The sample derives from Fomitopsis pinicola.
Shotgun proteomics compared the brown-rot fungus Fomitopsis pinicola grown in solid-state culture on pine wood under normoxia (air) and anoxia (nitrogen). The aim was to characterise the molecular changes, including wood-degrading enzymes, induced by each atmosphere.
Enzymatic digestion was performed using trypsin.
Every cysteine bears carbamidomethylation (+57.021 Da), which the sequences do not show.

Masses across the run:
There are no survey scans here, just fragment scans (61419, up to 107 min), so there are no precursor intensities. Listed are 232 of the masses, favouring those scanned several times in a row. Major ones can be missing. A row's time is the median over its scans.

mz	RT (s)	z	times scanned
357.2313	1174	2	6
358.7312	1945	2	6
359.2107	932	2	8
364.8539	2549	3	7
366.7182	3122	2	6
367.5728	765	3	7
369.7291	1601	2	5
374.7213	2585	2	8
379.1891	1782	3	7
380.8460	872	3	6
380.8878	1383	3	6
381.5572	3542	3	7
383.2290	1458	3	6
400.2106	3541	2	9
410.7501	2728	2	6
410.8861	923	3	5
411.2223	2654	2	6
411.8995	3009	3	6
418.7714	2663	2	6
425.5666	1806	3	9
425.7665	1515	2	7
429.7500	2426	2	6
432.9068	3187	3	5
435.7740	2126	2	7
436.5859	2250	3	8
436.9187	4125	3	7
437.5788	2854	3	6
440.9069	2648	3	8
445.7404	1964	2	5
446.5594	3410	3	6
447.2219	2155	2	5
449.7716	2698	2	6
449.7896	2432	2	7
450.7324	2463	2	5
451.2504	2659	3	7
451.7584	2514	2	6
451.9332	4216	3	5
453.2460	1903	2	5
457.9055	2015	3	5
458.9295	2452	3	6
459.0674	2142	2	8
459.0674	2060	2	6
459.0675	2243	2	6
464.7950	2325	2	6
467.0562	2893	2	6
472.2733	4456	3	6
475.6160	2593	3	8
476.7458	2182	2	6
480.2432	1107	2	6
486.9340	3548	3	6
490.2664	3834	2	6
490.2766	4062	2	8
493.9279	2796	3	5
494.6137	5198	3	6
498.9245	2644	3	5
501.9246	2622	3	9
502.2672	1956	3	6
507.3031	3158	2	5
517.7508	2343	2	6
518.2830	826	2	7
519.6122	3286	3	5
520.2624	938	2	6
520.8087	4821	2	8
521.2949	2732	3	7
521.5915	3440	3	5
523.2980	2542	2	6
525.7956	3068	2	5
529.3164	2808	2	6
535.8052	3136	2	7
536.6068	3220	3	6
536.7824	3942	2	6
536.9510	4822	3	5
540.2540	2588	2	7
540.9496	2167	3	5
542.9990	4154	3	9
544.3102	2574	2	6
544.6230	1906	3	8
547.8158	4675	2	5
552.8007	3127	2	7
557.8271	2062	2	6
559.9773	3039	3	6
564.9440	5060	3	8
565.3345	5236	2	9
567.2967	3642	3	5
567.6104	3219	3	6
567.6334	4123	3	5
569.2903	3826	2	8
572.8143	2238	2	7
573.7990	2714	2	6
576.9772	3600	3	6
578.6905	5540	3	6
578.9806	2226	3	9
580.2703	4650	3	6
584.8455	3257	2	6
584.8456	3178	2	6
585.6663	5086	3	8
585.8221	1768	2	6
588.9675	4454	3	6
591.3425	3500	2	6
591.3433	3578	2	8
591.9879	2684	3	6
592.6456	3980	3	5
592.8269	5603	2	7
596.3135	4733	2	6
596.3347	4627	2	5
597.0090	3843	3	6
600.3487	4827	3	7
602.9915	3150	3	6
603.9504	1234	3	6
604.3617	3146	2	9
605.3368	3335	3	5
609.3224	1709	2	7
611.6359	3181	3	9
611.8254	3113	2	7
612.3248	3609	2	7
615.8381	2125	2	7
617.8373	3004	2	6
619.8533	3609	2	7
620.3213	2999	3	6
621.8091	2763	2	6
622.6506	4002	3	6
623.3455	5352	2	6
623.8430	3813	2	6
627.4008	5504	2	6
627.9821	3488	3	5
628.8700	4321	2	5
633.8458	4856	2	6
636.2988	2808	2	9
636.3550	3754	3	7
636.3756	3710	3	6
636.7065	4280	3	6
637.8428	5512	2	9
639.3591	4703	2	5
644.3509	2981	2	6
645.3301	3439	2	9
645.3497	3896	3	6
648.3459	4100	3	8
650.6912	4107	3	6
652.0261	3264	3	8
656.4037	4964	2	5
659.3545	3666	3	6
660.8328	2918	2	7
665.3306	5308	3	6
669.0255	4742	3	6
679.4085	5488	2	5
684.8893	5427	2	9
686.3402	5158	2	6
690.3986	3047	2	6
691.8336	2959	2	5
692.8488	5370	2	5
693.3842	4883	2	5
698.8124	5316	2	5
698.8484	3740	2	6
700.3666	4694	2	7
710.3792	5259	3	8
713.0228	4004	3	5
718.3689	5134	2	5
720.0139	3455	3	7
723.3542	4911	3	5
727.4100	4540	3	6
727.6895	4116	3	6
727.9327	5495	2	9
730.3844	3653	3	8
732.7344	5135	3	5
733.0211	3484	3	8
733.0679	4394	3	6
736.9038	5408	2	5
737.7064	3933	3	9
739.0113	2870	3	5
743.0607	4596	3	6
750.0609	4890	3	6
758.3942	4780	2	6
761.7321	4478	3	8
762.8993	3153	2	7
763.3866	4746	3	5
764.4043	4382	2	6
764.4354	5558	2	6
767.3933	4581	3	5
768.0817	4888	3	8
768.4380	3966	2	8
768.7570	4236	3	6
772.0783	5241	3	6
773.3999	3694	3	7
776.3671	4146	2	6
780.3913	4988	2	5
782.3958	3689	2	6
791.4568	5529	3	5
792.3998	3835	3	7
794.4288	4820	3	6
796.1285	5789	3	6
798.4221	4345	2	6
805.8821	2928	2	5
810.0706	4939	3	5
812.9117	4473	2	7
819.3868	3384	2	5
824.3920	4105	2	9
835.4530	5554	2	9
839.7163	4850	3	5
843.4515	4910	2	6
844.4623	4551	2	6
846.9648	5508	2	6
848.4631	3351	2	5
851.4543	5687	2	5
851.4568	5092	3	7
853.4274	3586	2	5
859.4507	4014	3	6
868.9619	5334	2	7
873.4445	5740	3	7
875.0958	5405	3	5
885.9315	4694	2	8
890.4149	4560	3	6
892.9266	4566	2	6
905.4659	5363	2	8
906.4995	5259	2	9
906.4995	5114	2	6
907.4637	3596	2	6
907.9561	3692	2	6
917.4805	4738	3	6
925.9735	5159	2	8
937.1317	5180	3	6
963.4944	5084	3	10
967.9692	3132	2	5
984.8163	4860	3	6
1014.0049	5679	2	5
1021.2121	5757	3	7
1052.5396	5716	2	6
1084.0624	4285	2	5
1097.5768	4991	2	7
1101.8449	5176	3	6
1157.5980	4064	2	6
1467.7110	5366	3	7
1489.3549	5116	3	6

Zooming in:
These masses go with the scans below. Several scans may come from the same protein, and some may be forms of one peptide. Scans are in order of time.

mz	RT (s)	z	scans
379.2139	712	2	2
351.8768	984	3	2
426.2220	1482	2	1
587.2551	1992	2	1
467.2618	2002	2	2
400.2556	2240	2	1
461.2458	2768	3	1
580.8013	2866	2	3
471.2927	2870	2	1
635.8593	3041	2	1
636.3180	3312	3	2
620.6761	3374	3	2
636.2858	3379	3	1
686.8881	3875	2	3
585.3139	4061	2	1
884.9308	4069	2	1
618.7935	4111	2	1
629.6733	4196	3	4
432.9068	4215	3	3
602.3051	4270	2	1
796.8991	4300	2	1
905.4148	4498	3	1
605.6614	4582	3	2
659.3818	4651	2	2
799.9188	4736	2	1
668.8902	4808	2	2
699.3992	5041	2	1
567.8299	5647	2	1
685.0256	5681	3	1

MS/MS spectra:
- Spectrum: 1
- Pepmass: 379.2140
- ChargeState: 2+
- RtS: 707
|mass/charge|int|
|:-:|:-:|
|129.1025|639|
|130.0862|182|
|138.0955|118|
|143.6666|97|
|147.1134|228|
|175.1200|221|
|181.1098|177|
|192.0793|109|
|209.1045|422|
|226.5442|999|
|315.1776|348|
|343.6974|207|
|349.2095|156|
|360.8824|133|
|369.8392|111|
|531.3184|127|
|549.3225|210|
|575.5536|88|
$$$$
Best candidate: AHTVTTK - near certain
Source protein: methionine--tRNA ligase (FOMPIDRAFT_101352, S8F2C8, Fomitopsis schrenkii)
Assigned peaks: y1-H2O at 129.10, b2 at 209.10, y1 at 147.11, y5 at 549.32, y6++ at 343.70, y1-NH3 at 130.09, a2 at 181.11, y3 at 349.21, y5-H2O at 531.32

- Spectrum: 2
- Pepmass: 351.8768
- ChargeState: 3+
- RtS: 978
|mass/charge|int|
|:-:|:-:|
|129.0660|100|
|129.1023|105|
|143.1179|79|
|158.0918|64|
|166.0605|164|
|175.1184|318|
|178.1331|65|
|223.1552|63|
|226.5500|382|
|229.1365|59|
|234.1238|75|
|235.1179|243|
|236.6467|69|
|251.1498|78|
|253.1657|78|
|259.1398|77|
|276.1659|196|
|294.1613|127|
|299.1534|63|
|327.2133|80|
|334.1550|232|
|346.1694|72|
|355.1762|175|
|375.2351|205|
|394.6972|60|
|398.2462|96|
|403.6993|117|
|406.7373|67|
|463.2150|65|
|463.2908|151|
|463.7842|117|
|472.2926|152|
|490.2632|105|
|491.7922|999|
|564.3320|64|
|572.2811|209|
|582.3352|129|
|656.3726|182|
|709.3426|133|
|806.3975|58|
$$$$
Best candidate: AGLRPSPVTR - near certain
Source protein: methionine--tRNA ligase (FOMPIDRAFT_101352, S8F2C8, Fomitopsis schrenkii)
Assigned peaks: y9++ at 491.79, y1 at 175.12, y3 at 375.24, y2 at 276.17, y6 at 656.37, y4 at 472.29, b6 at 582.34, b2 at 129.07, b4 at 398.25, internal GLR at 327.21, y2-NH3 at 259.14, y4++ at 236.65, y7++ at 406.74, y1-NH3 at 158.09

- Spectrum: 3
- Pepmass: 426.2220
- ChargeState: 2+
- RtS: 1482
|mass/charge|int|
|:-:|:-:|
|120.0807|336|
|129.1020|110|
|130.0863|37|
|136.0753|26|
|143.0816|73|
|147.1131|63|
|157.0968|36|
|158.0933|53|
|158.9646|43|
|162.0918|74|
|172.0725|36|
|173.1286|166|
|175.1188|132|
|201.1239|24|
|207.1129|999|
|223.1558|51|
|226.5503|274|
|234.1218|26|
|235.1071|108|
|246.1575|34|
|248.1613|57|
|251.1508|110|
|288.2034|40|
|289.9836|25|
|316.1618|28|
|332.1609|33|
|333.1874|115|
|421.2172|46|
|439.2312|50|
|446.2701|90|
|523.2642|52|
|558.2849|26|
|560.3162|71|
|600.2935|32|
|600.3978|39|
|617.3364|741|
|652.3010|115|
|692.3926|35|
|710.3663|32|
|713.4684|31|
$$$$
Best candidate: SFGNISAR - near certain
Source protein: Protein kinase domain-containing protein (FOMPIDRAFT_1116483, S8FPT0, Fomitopsis schrenkii)
Assigned peaks: a2 at 207.11, y6 at 617.34, F immonium at 120.08, internal IS-CO at 173.13, y1 at 175.12, y3 at 333.19, b2 at 235.11, y4 at 446.27, y5 at 560.32, y1-NH3 at 158.09, internal GN at 172.07, y2 at 246.16, y3-NH3 at 316.16, internal IS at 201.12

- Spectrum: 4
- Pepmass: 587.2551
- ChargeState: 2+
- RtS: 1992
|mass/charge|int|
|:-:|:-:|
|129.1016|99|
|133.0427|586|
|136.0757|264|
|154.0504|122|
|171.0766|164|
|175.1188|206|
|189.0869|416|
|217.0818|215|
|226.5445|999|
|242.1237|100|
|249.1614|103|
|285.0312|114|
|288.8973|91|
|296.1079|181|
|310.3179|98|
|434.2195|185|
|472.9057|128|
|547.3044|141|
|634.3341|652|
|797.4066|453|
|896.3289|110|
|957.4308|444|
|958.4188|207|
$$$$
Best candidate: SECYSLVCR - near certain
Source protein: Protein kinase domain-containing protein (FOMPIDRAFT_1116483, S8FPT0, Fomitopsis schrenkii)
Assigned peaks: y5 at 634.33, C(cam) immonium at 133.04, y6 at 797.41, y7 at 957.43, a2 at 189.09, Y immonium at 136.08, b2 at 217.08, y1 at 175.12, y3 at 434.22, y4 at 547.30

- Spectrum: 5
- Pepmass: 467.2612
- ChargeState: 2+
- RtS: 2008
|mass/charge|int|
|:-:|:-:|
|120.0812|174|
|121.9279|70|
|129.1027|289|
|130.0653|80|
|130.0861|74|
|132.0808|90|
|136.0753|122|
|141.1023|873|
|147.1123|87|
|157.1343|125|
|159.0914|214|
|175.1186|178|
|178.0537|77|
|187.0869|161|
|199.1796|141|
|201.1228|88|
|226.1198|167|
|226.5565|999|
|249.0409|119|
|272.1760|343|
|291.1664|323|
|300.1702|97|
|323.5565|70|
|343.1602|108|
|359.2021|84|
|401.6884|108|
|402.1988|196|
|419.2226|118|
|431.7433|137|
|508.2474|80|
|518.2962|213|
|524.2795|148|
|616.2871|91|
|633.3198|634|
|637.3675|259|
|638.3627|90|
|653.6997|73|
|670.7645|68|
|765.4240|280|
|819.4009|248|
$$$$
Best candidate: APQITTFR - near certain
Source protein: MYND-type domain-containing protein (DAEQUDRAFT_758710, A0A165N432, Daedalea quercina)
Assigned peaks: a2 at 141.10, y6 at 765.42, y5 at 637.37, y1 at 175.12, F immonium at 120.08, y4 at 524.28, y7++ at 431.74

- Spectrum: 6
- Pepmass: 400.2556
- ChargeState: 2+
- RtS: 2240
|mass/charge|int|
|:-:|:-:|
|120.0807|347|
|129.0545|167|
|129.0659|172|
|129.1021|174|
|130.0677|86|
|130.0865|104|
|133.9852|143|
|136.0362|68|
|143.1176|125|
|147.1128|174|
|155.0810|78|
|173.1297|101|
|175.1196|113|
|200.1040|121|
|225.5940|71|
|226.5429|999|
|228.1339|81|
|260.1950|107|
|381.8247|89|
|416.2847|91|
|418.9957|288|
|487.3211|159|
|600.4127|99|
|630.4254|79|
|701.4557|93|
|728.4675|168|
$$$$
Best candidate: AGALAGVLK - near certain
Source protein: Nuclear pore complex protein Nup85 (FOMPIDRAFT_148803, S8FIF6, Fomitopsis schrenkii)
Assigned peaks: y1-H2O at 129.10, y1 at 147.11, b2 at 129.07, y8 at 728.47, y5 at 487.32, b3 at 200.10, y2 at 260.20, y1-NH3 at 130.09, y6 at 600.41, y4 at 416.28, internal AGV at 228.13

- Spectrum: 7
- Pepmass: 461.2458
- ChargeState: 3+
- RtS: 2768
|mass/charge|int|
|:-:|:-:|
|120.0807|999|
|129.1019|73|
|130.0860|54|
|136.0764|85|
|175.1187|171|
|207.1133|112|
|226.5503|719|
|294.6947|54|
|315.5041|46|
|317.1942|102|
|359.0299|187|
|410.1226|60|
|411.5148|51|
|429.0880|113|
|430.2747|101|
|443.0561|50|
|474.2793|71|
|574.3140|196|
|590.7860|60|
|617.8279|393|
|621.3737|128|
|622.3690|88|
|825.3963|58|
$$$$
Best candidate: FSAERDFVIAAR - near certain
Source protein: Nuclear pore complex protein Nup85 (FOMPIDRAFT_148803, S8FIF6, Fomitopsis schrenkii)
Assigned peaks: F immonium at 120.08, y11++ at 617.83, y10++ at 574.31, y1 at 175.12, a2 at 207.11, y3 at 317.19, y4 at 430.27, y8++ at 474.28

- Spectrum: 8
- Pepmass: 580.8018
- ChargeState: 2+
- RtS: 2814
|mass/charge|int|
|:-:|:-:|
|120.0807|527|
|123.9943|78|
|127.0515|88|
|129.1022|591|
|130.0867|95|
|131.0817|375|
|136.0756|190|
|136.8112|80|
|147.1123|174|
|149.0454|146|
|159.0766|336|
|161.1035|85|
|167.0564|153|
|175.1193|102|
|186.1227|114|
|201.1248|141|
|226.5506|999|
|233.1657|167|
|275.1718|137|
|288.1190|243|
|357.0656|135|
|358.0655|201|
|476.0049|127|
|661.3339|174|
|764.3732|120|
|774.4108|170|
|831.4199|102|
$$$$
Best candidate: SAEVLAWEQK - near certain
Source protein: methionine--tRNA ligase (FOMPIDRAFT_101352, S8F2C8, Fomitopsis schrenkii)
Assigned peaks: y1-H2O at 129.10, a2 at 131.08, b2 at 159.08, b3 at 288.12, y1 at 147.11, y5 at 661.33, y6 at 774.41, y2 at 275.17, y1-NH3 at 130.09

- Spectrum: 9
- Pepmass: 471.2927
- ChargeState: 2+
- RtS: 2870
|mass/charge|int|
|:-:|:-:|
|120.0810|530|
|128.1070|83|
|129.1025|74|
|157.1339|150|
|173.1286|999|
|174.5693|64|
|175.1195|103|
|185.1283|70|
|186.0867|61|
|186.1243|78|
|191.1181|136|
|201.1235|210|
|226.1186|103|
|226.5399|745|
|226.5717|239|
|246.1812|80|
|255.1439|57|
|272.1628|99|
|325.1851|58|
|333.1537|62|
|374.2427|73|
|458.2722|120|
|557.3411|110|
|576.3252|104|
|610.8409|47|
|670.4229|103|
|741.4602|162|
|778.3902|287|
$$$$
Best candidate: SLALVVSPR - near certain
Source protein: Nuclear pore complex protein Nup85 (FOMPIDRAFT_148803, S8FIF6, Fomitopsis schrenkii)
Assigned peaks: a2 at 173.13, b2 at 201.12, y7 at 741.46, y4 at 458.27, y5 at 557.34, y1 at 175.12, b7 at 670.42, b3 at 272.16, y2-NH3 at 255.14

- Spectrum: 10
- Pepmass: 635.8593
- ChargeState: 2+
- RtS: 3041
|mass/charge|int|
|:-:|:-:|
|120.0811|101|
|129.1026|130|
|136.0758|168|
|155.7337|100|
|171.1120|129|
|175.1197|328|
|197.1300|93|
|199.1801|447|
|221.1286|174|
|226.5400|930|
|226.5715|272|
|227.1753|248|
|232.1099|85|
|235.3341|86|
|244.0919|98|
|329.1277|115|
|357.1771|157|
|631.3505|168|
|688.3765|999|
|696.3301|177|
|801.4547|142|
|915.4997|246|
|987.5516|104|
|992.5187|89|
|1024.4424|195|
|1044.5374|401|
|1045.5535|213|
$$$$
Best candidate: ILENIGGAGASLR - near certain
Source protein: MTHFR SAM-binding regulatory domain-containing protein (FOMPIDRAFT_1167087, S8F566, Fomitopsis schrenkii)
Assigned peaks: y8 at 688.38, a2 at 199.18, y11 at 1044.54, y1 at 175.12, b2 at 227.18, y10 at 915.50, y7 at 631.35, internal LEN at 357.18, y9 at 801.45, internal IG at 171.11, internal EN at 244.09

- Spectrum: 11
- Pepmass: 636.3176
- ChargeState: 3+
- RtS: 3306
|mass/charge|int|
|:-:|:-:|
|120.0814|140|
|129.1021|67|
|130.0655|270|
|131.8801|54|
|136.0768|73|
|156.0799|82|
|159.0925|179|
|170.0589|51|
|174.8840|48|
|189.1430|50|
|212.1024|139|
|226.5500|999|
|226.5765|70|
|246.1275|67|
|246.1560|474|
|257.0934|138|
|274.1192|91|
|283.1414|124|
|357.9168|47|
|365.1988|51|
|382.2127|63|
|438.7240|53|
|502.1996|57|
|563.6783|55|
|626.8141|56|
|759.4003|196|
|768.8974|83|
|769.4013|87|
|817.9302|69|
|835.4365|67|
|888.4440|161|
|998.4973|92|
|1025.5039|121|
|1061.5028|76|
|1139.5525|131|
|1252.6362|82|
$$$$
Best candidate: WSPNAVINHEGEIVDAR - near certain
Source protein: methionine--tRNA ligase (FOMPIDRAFT_101352, S8F2C8, Fomitopsis schrenkii)
Assigned peaks: y2 at 246.16, y7 at 759.40, W immonium at 159.09, y8 at 888.44, y10 at 1139.55, internal PNA at 283.14, y9 at 1025.50, b2 at 274.12, y14++ 13C at 769.40, y14++ at 768.90, y11 at 1252.64, a2 at 246.13, y11++ at 626.81

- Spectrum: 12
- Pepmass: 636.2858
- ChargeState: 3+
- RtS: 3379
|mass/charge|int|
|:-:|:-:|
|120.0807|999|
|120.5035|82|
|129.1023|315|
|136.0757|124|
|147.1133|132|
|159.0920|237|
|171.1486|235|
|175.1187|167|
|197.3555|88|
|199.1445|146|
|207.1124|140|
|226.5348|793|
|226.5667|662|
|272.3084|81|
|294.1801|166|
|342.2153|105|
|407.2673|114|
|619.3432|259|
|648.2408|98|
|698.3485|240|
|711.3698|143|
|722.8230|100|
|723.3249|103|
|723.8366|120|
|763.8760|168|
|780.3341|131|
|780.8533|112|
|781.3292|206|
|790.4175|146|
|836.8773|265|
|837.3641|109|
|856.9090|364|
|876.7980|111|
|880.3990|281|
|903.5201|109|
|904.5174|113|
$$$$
Best candidate: FSIDDRSECYSLVCR - very likely
Source protein: Protein kinase domain-containing protein (FOMPIDRAFT_1116483, S8FPT0, Fomitopsis schrenkii)
Assigned peaks: F immonium at 120.08, y14++ at 880.40, y13++ at 836.88, y1 at 175.12, a2 at 207.11, y12++ at 780.33, Y immonium at 136.08, y11++ 13C at 723.32, y11++ at 722.82

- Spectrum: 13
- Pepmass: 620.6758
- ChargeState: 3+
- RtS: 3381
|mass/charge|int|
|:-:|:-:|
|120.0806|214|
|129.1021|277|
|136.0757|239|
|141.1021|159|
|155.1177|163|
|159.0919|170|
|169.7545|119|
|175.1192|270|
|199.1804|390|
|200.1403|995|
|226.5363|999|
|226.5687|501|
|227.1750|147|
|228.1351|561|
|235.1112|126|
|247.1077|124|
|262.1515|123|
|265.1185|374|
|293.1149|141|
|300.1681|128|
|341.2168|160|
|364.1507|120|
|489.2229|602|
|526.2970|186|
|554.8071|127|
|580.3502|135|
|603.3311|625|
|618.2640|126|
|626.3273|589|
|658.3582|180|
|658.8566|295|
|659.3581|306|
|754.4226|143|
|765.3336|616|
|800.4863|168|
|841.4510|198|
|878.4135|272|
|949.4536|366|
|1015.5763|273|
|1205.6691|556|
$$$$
Best candidate: NILWQPGPLSKPPQER - near certain
Source protein: Protein kinase domain-containing protein (FOMPIDRAFT_1116483, S8FPT0, Fomitopsis schrenkii)
Assigned peaks: a2 at 200.14, y11++ at 603.33, y5 at 626.33, b2 at 228.14, y11 at 1205.67, internal IL-CO at 199.18, y12-NH3++ 13C at 659.36, y12-NH3++ at 658.86, y1 at 175.12, y7 at 841.45, y9++ at 526.30, y12-H2O++ at 658.36, W immonium at 159.09, b3 at 341.22, internal IL at 227.18, y6 at 754.42, internal LW at 300.17, y10++ at 554.81
Probable co-eluting peptide: EYALFEPGCR [z=2] - b2 at 293.11, b3 at 364.15, y4 at 489.22, y5 at 618.26, y6 at 765.33, y7 at 878.41, y8 at 949.45

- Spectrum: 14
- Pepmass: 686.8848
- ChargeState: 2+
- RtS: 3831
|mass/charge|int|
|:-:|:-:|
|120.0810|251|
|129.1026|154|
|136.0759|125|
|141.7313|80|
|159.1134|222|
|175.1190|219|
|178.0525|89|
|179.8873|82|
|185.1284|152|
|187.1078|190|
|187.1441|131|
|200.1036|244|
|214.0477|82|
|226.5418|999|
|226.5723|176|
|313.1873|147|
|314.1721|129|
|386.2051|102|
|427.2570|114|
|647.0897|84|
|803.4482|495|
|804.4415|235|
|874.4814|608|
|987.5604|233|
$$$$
Best candidate: SVAQIAPSVMTLR - very likely
Source protein: Nuclear pore complex protein Nup85 (FOMPIDRAFT_148803, S8FIF6, Fomitopsis schrenkii)
Assigned peaks: y8 at 874.48, y7 at 803.45, y9 at 987.56, a2 at 159.11, y1 at 175.12, b2 at 187.11, internal AQI at 313.19, b4 at 386.21

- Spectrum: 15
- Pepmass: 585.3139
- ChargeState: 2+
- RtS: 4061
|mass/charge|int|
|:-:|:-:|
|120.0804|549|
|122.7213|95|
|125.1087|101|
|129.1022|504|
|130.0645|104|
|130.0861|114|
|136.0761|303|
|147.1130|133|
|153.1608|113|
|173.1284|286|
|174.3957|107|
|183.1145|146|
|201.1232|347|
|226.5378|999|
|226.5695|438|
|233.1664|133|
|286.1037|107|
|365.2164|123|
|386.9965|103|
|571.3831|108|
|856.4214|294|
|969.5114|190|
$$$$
Best candidate: LSIDYVNFAK - very likely
Source protein: Nuclear pore complex protein Nup85 (FOMPIDRAFT_148803, S8FIF6, Fomitopsis schrenkii)
Assigned peaks: F immonium at 120.08, y1-H2O at 129.10, b2 at 201.12, Y immonium at 136.08, y7 at 856.42, a2 at 173.13, y8 at 969.51, b2-H2O at 183.11, y1 at 147.11, y3 at 365.22, y1-NH3 at 130.09

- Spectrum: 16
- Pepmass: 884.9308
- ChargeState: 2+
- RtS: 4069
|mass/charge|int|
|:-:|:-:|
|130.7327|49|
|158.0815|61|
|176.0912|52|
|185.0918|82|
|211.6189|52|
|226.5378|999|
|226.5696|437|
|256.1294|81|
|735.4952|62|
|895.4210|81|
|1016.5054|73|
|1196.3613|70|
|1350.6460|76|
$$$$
Best candidate: SPAYGATDLWGSSTLSR - toss-up
Source protein: MTHFR SAM-binding regulatory domain-containing protein (FOMPIDRAFT_1167087, S8F566, Fomitopsis schrenkii), if the peptide is right
Assigned peaks: b2 at 185.09, b3 at 256.13, y13 at 1350.65

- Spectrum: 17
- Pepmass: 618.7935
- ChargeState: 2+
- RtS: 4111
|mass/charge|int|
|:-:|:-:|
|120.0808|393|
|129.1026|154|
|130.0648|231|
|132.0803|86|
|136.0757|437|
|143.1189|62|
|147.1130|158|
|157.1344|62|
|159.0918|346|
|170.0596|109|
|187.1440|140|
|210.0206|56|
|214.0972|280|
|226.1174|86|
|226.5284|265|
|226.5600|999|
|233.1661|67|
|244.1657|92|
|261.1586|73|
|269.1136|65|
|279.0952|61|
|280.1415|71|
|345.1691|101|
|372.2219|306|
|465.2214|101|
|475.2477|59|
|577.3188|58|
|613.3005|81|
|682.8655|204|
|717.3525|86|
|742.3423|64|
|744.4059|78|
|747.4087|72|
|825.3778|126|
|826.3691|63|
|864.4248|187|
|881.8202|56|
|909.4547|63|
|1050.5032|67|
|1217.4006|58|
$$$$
Best candidate: WWFNQDNVK - near certain
Source protein: methionine--tRNA ligase (FOMPIDRAFT_101352, S8F2C8, Fomitopsis schrenkii)
Assigned peaks: F immonium at 120.08, W immonium at 159.09, y7 at 864.42, y1 at 147.11, y1-H2O at 129.10, a2 at 345.17, y6 at 717.35, y8 at 1050.50, y4 at 475.25

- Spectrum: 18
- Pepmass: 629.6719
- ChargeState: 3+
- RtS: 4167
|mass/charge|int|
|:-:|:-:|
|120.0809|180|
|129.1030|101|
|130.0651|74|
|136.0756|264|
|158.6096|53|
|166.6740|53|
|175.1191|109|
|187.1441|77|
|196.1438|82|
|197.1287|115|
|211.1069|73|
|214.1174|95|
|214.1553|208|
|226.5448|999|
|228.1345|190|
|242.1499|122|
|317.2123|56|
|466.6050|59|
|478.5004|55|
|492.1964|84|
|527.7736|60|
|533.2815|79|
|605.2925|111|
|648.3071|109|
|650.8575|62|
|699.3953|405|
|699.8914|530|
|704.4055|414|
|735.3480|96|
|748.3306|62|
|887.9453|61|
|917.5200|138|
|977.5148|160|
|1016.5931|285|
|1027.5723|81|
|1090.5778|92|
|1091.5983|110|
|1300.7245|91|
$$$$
Best candidate: VQFDPPLLGYEEVKPR - very likely
Source protein: MYND-type domain-containing protein (DAEQUDRAFT_758710, A0A165N432, Daedalea quercina)
Assigned peaks: y12++ 13C at 699.89, y12++ at 699.40, Y immonium at 136.08, b2 at 228.13, F immonium at 120.08, y8 at 977.51, y1 at 175.12, y9 at 1090.58, y11 at 1300.72, b2-NH3 at 211.11, y11++ at 650.86

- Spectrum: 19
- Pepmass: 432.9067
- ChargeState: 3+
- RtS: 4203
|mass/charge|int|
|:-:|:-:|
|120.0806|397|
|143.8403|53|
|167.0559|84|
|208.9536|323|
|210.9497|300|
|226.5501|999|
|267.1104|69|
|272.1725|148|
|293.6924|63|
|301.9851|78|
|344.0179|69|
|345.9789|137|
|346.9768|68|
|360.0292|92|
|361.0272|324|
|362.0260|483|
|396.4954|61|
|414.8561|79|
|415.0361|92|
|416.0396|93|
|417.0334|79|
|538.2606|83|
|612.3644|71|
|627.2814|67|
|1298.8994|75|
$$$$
Best candidate: HEASIFNLLPR - very likely
Source protein: Protein kinase domain-containing protein (FOMPIDRAFT_1116483, S8FPT0, Fomitopsis schrenkii)
Assigned peaks: F immonium at 120.08, y2 at 272.17, b5 at 538.26, b2 at 267.11

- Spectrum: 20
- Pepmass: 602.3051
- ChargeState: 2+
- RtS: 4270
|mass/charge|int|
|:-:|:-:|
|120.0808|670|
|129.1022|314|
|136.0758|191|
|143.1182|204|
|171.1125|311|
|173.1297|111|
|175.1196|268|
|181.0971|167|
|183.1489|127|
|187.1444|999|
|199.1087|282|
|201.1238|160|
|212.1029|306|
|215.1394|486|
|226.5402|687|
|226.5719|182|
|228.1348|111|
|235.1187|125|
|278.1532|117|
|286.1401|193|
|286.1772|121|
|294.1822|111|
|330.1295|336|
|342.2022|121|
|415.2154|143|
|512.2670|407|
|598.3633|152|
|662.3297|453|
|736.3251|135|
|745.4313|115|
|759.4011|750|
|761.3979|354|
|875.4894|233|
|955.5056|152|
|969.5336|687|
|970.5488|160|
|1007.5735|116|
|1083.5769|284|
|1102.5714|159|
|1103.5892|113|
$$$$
Best candidate: VDDIVGIMEGR - very likely
Source protein: Nuclear pore complex protein Nup85 (FOMPIDRAFT_148803, S8FIF6, Fomitopsis schrenkii)
Assigned peaks: y6 at 662.33, y7 at 761.40, b3 at 330.13, y1 at 175.12

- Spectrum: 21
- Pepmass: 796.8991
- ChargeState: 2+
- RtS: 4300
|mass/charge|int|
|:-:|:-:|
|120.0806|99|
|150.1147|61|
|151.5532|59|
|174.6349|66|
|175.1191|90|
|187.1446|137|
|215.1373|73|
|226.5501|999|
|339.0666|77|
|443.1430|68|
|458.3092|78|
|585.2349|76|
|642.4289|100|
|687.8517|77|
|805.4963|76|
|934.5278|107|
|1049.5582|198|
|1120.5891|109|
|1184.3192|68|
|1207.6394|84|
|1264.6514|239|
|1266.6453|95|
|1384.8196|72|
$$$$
Best candidate: AEQGSADEYLAVLAR - near certain
Source protein: Nuclear pore complex protein Nup85 (FOMPIDRAFT_148803, S8FIF6, Fomitopsis schrenkii)
Assigned peaks: y12 at 1264.65, y9 at 1049.56, y10 at 1120.59, y8 at 934.53, y6 at 642.43, y1 at 175.12, y11 at 1207.64, y4 at 458.31, y13-H2O++ at 687.85, y7 at 805.50

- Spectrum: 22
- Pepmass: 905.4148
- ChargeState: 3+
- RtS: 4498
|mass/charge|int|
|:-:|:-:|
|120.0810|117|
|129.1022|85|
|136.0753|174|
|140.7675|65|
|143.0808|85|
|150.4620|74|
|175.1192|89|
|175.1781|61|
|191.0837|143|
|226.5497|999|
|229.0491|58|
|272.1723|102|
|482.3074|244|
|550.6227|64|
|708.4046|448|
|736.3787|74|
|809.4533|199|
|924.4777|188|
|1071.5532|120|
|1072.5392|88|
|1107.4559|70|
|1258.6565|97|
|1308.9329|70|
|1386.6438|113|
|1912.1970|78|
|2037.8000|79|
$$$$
Best candidate: SMIKEFAENYDEGEFDTPEPLPR - very likely
Source protein: Protein kinase domain-containing protein (FOMPIDRAFT_1116483, S8FPT0, Fomitopsis schrenkii)
Assigned peaks: y6 at 708.40, y4 at 482.31, y7 at 809.45, y8 at 924.48, Y immonium at 136.08, a2 at 191.08, y9 at 1071.55, F immonium at 120.08, y12 at 1386.64, y2 at 272.17, y1 at 175.12, b6 at 736.38

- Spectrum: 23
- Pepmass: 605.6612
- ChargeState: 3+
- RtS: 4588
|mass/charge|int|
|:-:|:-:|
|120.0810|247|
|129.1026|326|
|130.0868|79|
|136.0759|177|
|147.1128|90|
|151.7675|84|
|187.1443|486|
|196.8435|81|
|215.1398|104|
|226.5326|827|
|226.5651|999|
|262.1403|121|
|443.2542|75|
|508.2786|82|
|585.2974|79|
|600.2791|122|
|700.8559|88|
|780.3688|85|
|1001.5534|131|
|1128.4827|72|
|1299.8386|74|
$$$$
Best candidate: TLSLFHDPTPVVFVDK - very likely
Source protein: Protein kinase domain-containing protein (FOMPIDRAFT_1116483, S8FPT0, Fomitopsis schrenkii)
Assigned peaks: a2 at 187.14, y1-H2O at 129.10, F immonium at 120.08, y9 at 1001.55, y2 at 262.14, b2 at 215.14, y1 at 147.11, y12++ at 700.86, y4 at 508.28, y1-NH3 at 130.09

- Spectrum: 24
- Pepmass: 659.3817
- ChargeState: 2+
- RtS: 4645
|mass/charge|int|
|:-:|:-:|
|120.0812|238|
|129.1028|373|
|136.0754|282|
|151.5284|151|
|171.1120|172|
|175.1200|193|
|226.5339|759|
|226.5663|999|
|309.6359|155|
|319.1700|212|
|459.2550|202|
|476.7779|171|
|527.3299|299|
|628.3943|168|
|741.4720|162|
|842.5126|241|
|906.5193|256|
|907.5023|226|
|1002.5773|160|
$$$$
Best candidate: LGLQTIM(ox)LLSGR - very likely
Source protein: methionine--tRNA ligase (FOMPIDRAFT_101352, S8F2C8, Fomitopsis schrenkii)
Assigned peaks: y5-H2O at 527.33, y8 at 906.52, y8-CH4SO at 842.51, y3 at 319.17, y1 at 175.12, b2 at 171.11

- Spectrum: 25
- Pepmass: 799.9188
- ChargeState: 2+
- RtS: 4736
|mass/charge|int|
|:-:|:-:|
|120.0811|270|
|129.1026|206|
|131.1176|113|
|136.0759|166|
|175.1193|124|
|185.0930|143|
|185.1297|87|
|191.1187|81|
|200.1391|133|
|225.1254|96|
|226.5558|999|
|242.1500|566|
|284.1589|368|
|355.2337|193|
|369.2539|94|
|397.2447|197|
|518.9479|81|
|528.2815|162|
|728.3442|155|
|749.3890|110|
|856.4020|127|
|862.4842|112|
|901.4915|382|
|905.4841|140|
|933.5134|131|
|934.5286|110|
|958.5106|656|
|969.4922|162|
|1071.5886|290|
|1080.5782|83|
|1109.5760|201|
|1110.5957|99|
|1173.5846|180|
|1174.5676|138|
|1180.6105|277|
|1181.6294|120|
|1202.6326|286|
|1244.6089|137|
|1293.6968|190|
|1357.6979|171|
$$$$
Best candidate: LQLAGFLQGSM(ox)YVR - very likely
Source protein: Protein kinase domain-containing protein (FOMPIDRAFT_1116483, S8FPT0, Fomitopsis schrenkii)
Assigned peaks: b2 at 242.15, y11-CH4SO at 1180.61, F immonium at 120.08, y10-CH4SO at 1109.58, b3 at 355.23, y12-CH4SO at 1293.70, y10 at 1173.58, y12 at 1357.70, Y immonium at 136.08, y8 at 969.49, y6 at 728.34, y8-CH4SO at 905.48, y11 at 1244.61, y7 at 856.40, y1 at 175.12, b2-NH3 at 225.13
Probable co-eluting peptide: SPVIMIGPGTGVAPFR [z=2] - b2 at 185.09, b3 at 284.16, b4 at 397.24, y9 at 901.49, y10 at 958.51, y12 at 1202.63

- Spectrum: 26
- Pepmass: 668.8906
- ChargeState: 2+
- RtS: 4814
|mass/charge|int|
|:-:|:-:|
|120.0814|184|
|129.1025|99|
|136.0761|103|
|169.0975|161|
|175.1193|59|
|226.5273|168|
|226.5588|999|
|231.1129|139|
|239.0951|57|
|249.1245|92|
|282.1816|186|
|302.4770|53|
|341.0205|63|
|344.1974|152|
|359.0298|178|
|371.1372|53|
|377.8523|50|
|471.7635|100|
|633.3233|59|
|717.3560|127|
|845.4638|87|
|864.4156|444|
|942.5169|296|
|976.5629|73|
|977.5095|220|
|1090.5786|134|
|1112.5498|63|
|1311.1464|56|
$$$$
Best candidate: PALLPPLFQQGR - very likely
Source protein: Nuclear pore complex protein Nup85 (FOMPIDRAFT_148803, S8FIF6, Fomitopsis schrenkii)
Assigned peaks: y8 at 942.52, b3 at 282.18, F immonium at 120.08, b2 at 169.10, y8++ at 471.76, y7 at 845.46, y1 at 175.12

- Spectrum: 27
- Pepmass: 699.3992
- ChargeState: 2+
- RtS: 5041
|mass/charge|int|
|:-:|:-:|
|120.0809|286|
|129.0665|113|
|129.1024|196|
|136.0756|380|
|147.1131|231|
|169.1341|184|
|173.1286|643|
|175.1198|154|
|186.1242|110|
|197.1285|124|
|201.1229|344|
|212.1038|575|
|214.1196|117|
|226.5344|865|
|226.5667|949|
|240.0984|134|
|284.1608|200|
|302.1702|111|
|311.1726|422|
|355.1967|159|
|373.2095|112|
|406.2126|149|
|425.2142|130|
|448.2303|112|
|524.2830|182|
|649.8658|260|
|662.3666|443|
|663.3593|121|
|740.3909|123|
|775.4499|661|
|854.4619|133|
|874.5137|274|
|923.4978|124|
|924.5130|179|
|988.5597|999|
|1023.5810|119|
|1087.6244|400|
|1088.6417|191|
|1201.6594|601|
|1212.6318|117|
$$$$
Best candidate: VPNVNVLTIWSR - near certain
Source protein: Protein kinase domain-containing protein (FOMPIDRAFT_1116483, S8FPT0, Fomitopsis schrenkii)
Assigned peaks: y8 at 988.56, y6 at 775.45, y10 at 1201.66, internal PN at 212.10, y5 at 662.37, b3 at 311.17, y9 at 1087.62, y7 at 874.51, y11++ at 649.87, a2 at 169.13, b5 at 524.28, y1 at 175.12, internal PNVN at 425.21, b2 at 197.13, internal NV at 214.12, y3 at 448.23, internal NV-CO at 186.12
Probable co-eluting peptide: SITAVAIAYVMQK [z=2] - y1 at 147.11, b2 at 201.12, b3 at 302.17, b4 at 373.21, y3 at 406.21, y8 at 923.50

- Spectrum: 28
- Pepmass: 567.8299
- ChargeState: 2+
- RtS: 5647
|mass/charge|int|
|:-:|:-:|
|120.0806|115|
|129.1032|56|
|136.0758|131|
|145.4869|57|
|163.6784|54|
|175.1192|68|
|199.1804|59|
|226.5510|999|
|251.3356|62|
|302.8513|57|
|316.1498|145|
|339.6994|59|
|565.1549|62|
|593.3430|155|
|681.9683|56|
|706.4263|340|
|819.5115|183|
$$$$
Best candidate: SDLLIASLFR - very likely
Source protein: Raptor N-terminal CASPase-like domain-containing protein (DAEQUDRAFT_760160, A0A165L818, Daedalea quercina)
Assigned peaks: y6 at 706.43, y7 at 819.51, y5 at 593.34, b3 at 316.15, F immonium at 120.08, y1 at 175.12

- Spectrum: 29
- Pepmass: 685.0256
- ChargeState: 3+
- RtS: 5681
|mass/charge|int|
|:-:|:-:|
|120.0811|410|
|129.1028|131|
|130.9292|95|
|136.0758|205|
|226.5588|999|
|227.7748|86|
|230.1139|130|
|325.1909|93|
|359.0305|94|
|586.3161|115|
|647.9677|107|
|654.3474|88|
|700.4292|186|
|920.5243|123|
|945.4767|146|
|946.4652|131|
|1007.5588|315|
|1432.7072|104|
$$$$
Best candidate: SAALYALGTFLGASGSPDLNK - toss-up
Source protein: Raptor N-terminal CASPase-like domain-containing protein (DAEQUDRAFT_760160, A0A165L818, Daedalea quercina), if the peptide is right
Assigned peaks: F immonium at 120.08, Y immonium at 136.08, y10 at 945.48, y1-H2O at 129.10, b3 at 230.11, y5 at 586.32, b4-H2O at 325.19

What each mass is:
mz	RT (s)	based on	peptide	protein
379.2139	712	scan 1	AHTVTTK	methionine--tRNA ligase (S8F2C8)
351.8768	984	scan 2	AGLRPSPVTR	methionine--tRNA ligase (S8F2C8)
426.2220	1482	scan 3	SFGNISAR	Protein kinase domain-containing protein (S8FPT0)
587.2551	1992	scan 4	SECYSLVCR	Protein kinase domain-containing protein (S8FPT0)
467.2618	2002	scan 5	APQITTFR	MYND-type domain-containing protein (A0A165N432)
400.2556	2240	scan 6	AGALAGVLK	Nuclear pore complex protein Nup85 (S8FIF6)
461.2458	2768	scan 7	FSAERDFVIAAR	Nuclear pore complex protein Nup85 (S8FIF6)
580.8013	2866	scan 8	SAEVLAWEQK	methionine--tRNA ligase (S8F2C8)
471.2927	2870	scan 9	SLALVVSPR	Nuclear pore complex protein Nup85 (S8FIF6)
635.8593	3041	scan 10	ILENIGGAGASLR	MTHFR SAM-binding regulatory domain-containing protein (S8F566)
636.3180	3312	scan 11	WSPNAVINHEGEIVDAR	methionine--tRNA ligase (S8F2C8)
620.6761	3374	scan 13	NILWQPGPLSKPPQER	Protein kinase domain-containing protein (S8FPT0)
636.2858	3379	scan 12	FSIDDRSECYSLVCR	Protein kinase domain-containing protein (S8FPT0)
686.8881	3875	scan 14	SVAQIAPSVMTLR	Nuclear pore complex protein Nup85 (S8FIF6)
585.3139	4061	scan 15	LSIDYVNFAK	Nuclear pore complex protein Nup85 (S8FIF6)
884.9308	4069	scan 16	SPAYGATDLWGSSTLSR (uncertain)	MTHFR SAM-binding regulatory domain-containing protein (S8F566), if the peptide is right
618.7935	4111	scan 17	WWFNQDNVK	methionine--tRNA ligase (S8F2C8)
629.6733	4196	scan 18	VQFDPPLLGYEEVKPR	MYND-type domain-containing protein (A0A165N432)
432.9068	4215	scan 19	HEASIFNLLPR	Protein kinase domain-containing protein (S8FPT0)
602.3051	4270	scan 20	VDDIVGIMEGR	Nuclear pore complex protein Nup85 (S8FIF6)
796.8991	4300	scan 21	AEQGSADEYLAVLAR	Nuclear pore complex protein Nup85 (S8FIF6)
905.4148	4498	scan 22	SMIKEFAENYDEGEFDTPEPLPR	Protein kinase domain-containing protein (S8FPT0)
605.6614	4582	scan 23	TLSLFHDPTPVVFVDK	Protein kinase domain-containing protein (S8FPT0)
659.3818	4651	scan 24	LGLQTIM(ox)LLSGR	methionine--tRNA ligase (S8F2C8)
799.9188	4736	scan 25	LQLAGFLQGSM(ox)YVR	Protein kinase domain-containing protein (S8FPT0)
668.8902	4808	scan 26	PALLPPLFQQGR	Nuclear pore complex protein Nup85 (S8FIF6)
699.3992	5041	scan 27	VPNVNVLTIWSR	Protein kinase domain-containing protein (S8FPT0)
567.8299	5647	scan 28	SDLLIASLFR	Raptor N-terminal CASPase-like domain-containing protein (A0A165L818)
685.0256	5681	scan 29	SAALYALGTFLGASGSPDLNK (uncertain)	Raptor N-terminal CASPase-like domain-containing protein (A0A165L818), if the peptide is right

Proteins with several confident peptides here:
- Scans 1, 2, 8, 11, 17 and 24: 6 peptides of methionine--tRNA ligase (FOMPIDRAFT_101352, S8F2C8, Fomitopsis schrenkii). These scans cover residues 205-211, 240-256, 259-268, 316-324, 488-499 and 645-654 of its 699 residues.
- Scans 3, 4, 12, 13, 19, 22, 23, 25 and 27: 9 peptides of Protein kinase domain-containing protein (FOMPIDRAFT_1116483, S8FPT0, Fomitopsis schrenkii). These scans cover residues 65-99, 264-279, 550-557, 562-572 and 650-694 of its 754 residues.
- Scans 5 and 18: 2 peptides of MYND-type domain-containing protein (DAEQUDRAFT_758710, A0A165N432, Daedalea quercina). These scans cover residues 67-82 and 99-106 of its 561 residues.
- Scans 6, 7, 9, 14, 15, 20, 21 and 26: 8 peptides of Nuclear pore complex protein Nup85 (FOMPIDRAFT_148803, S8FIF6, Fomitopsis schrenkii). These scans cover residues 2-13, 23-31, 99-108, 243-254, 286-296, 467-475, 545-557 and 647-661 of its 704 residues.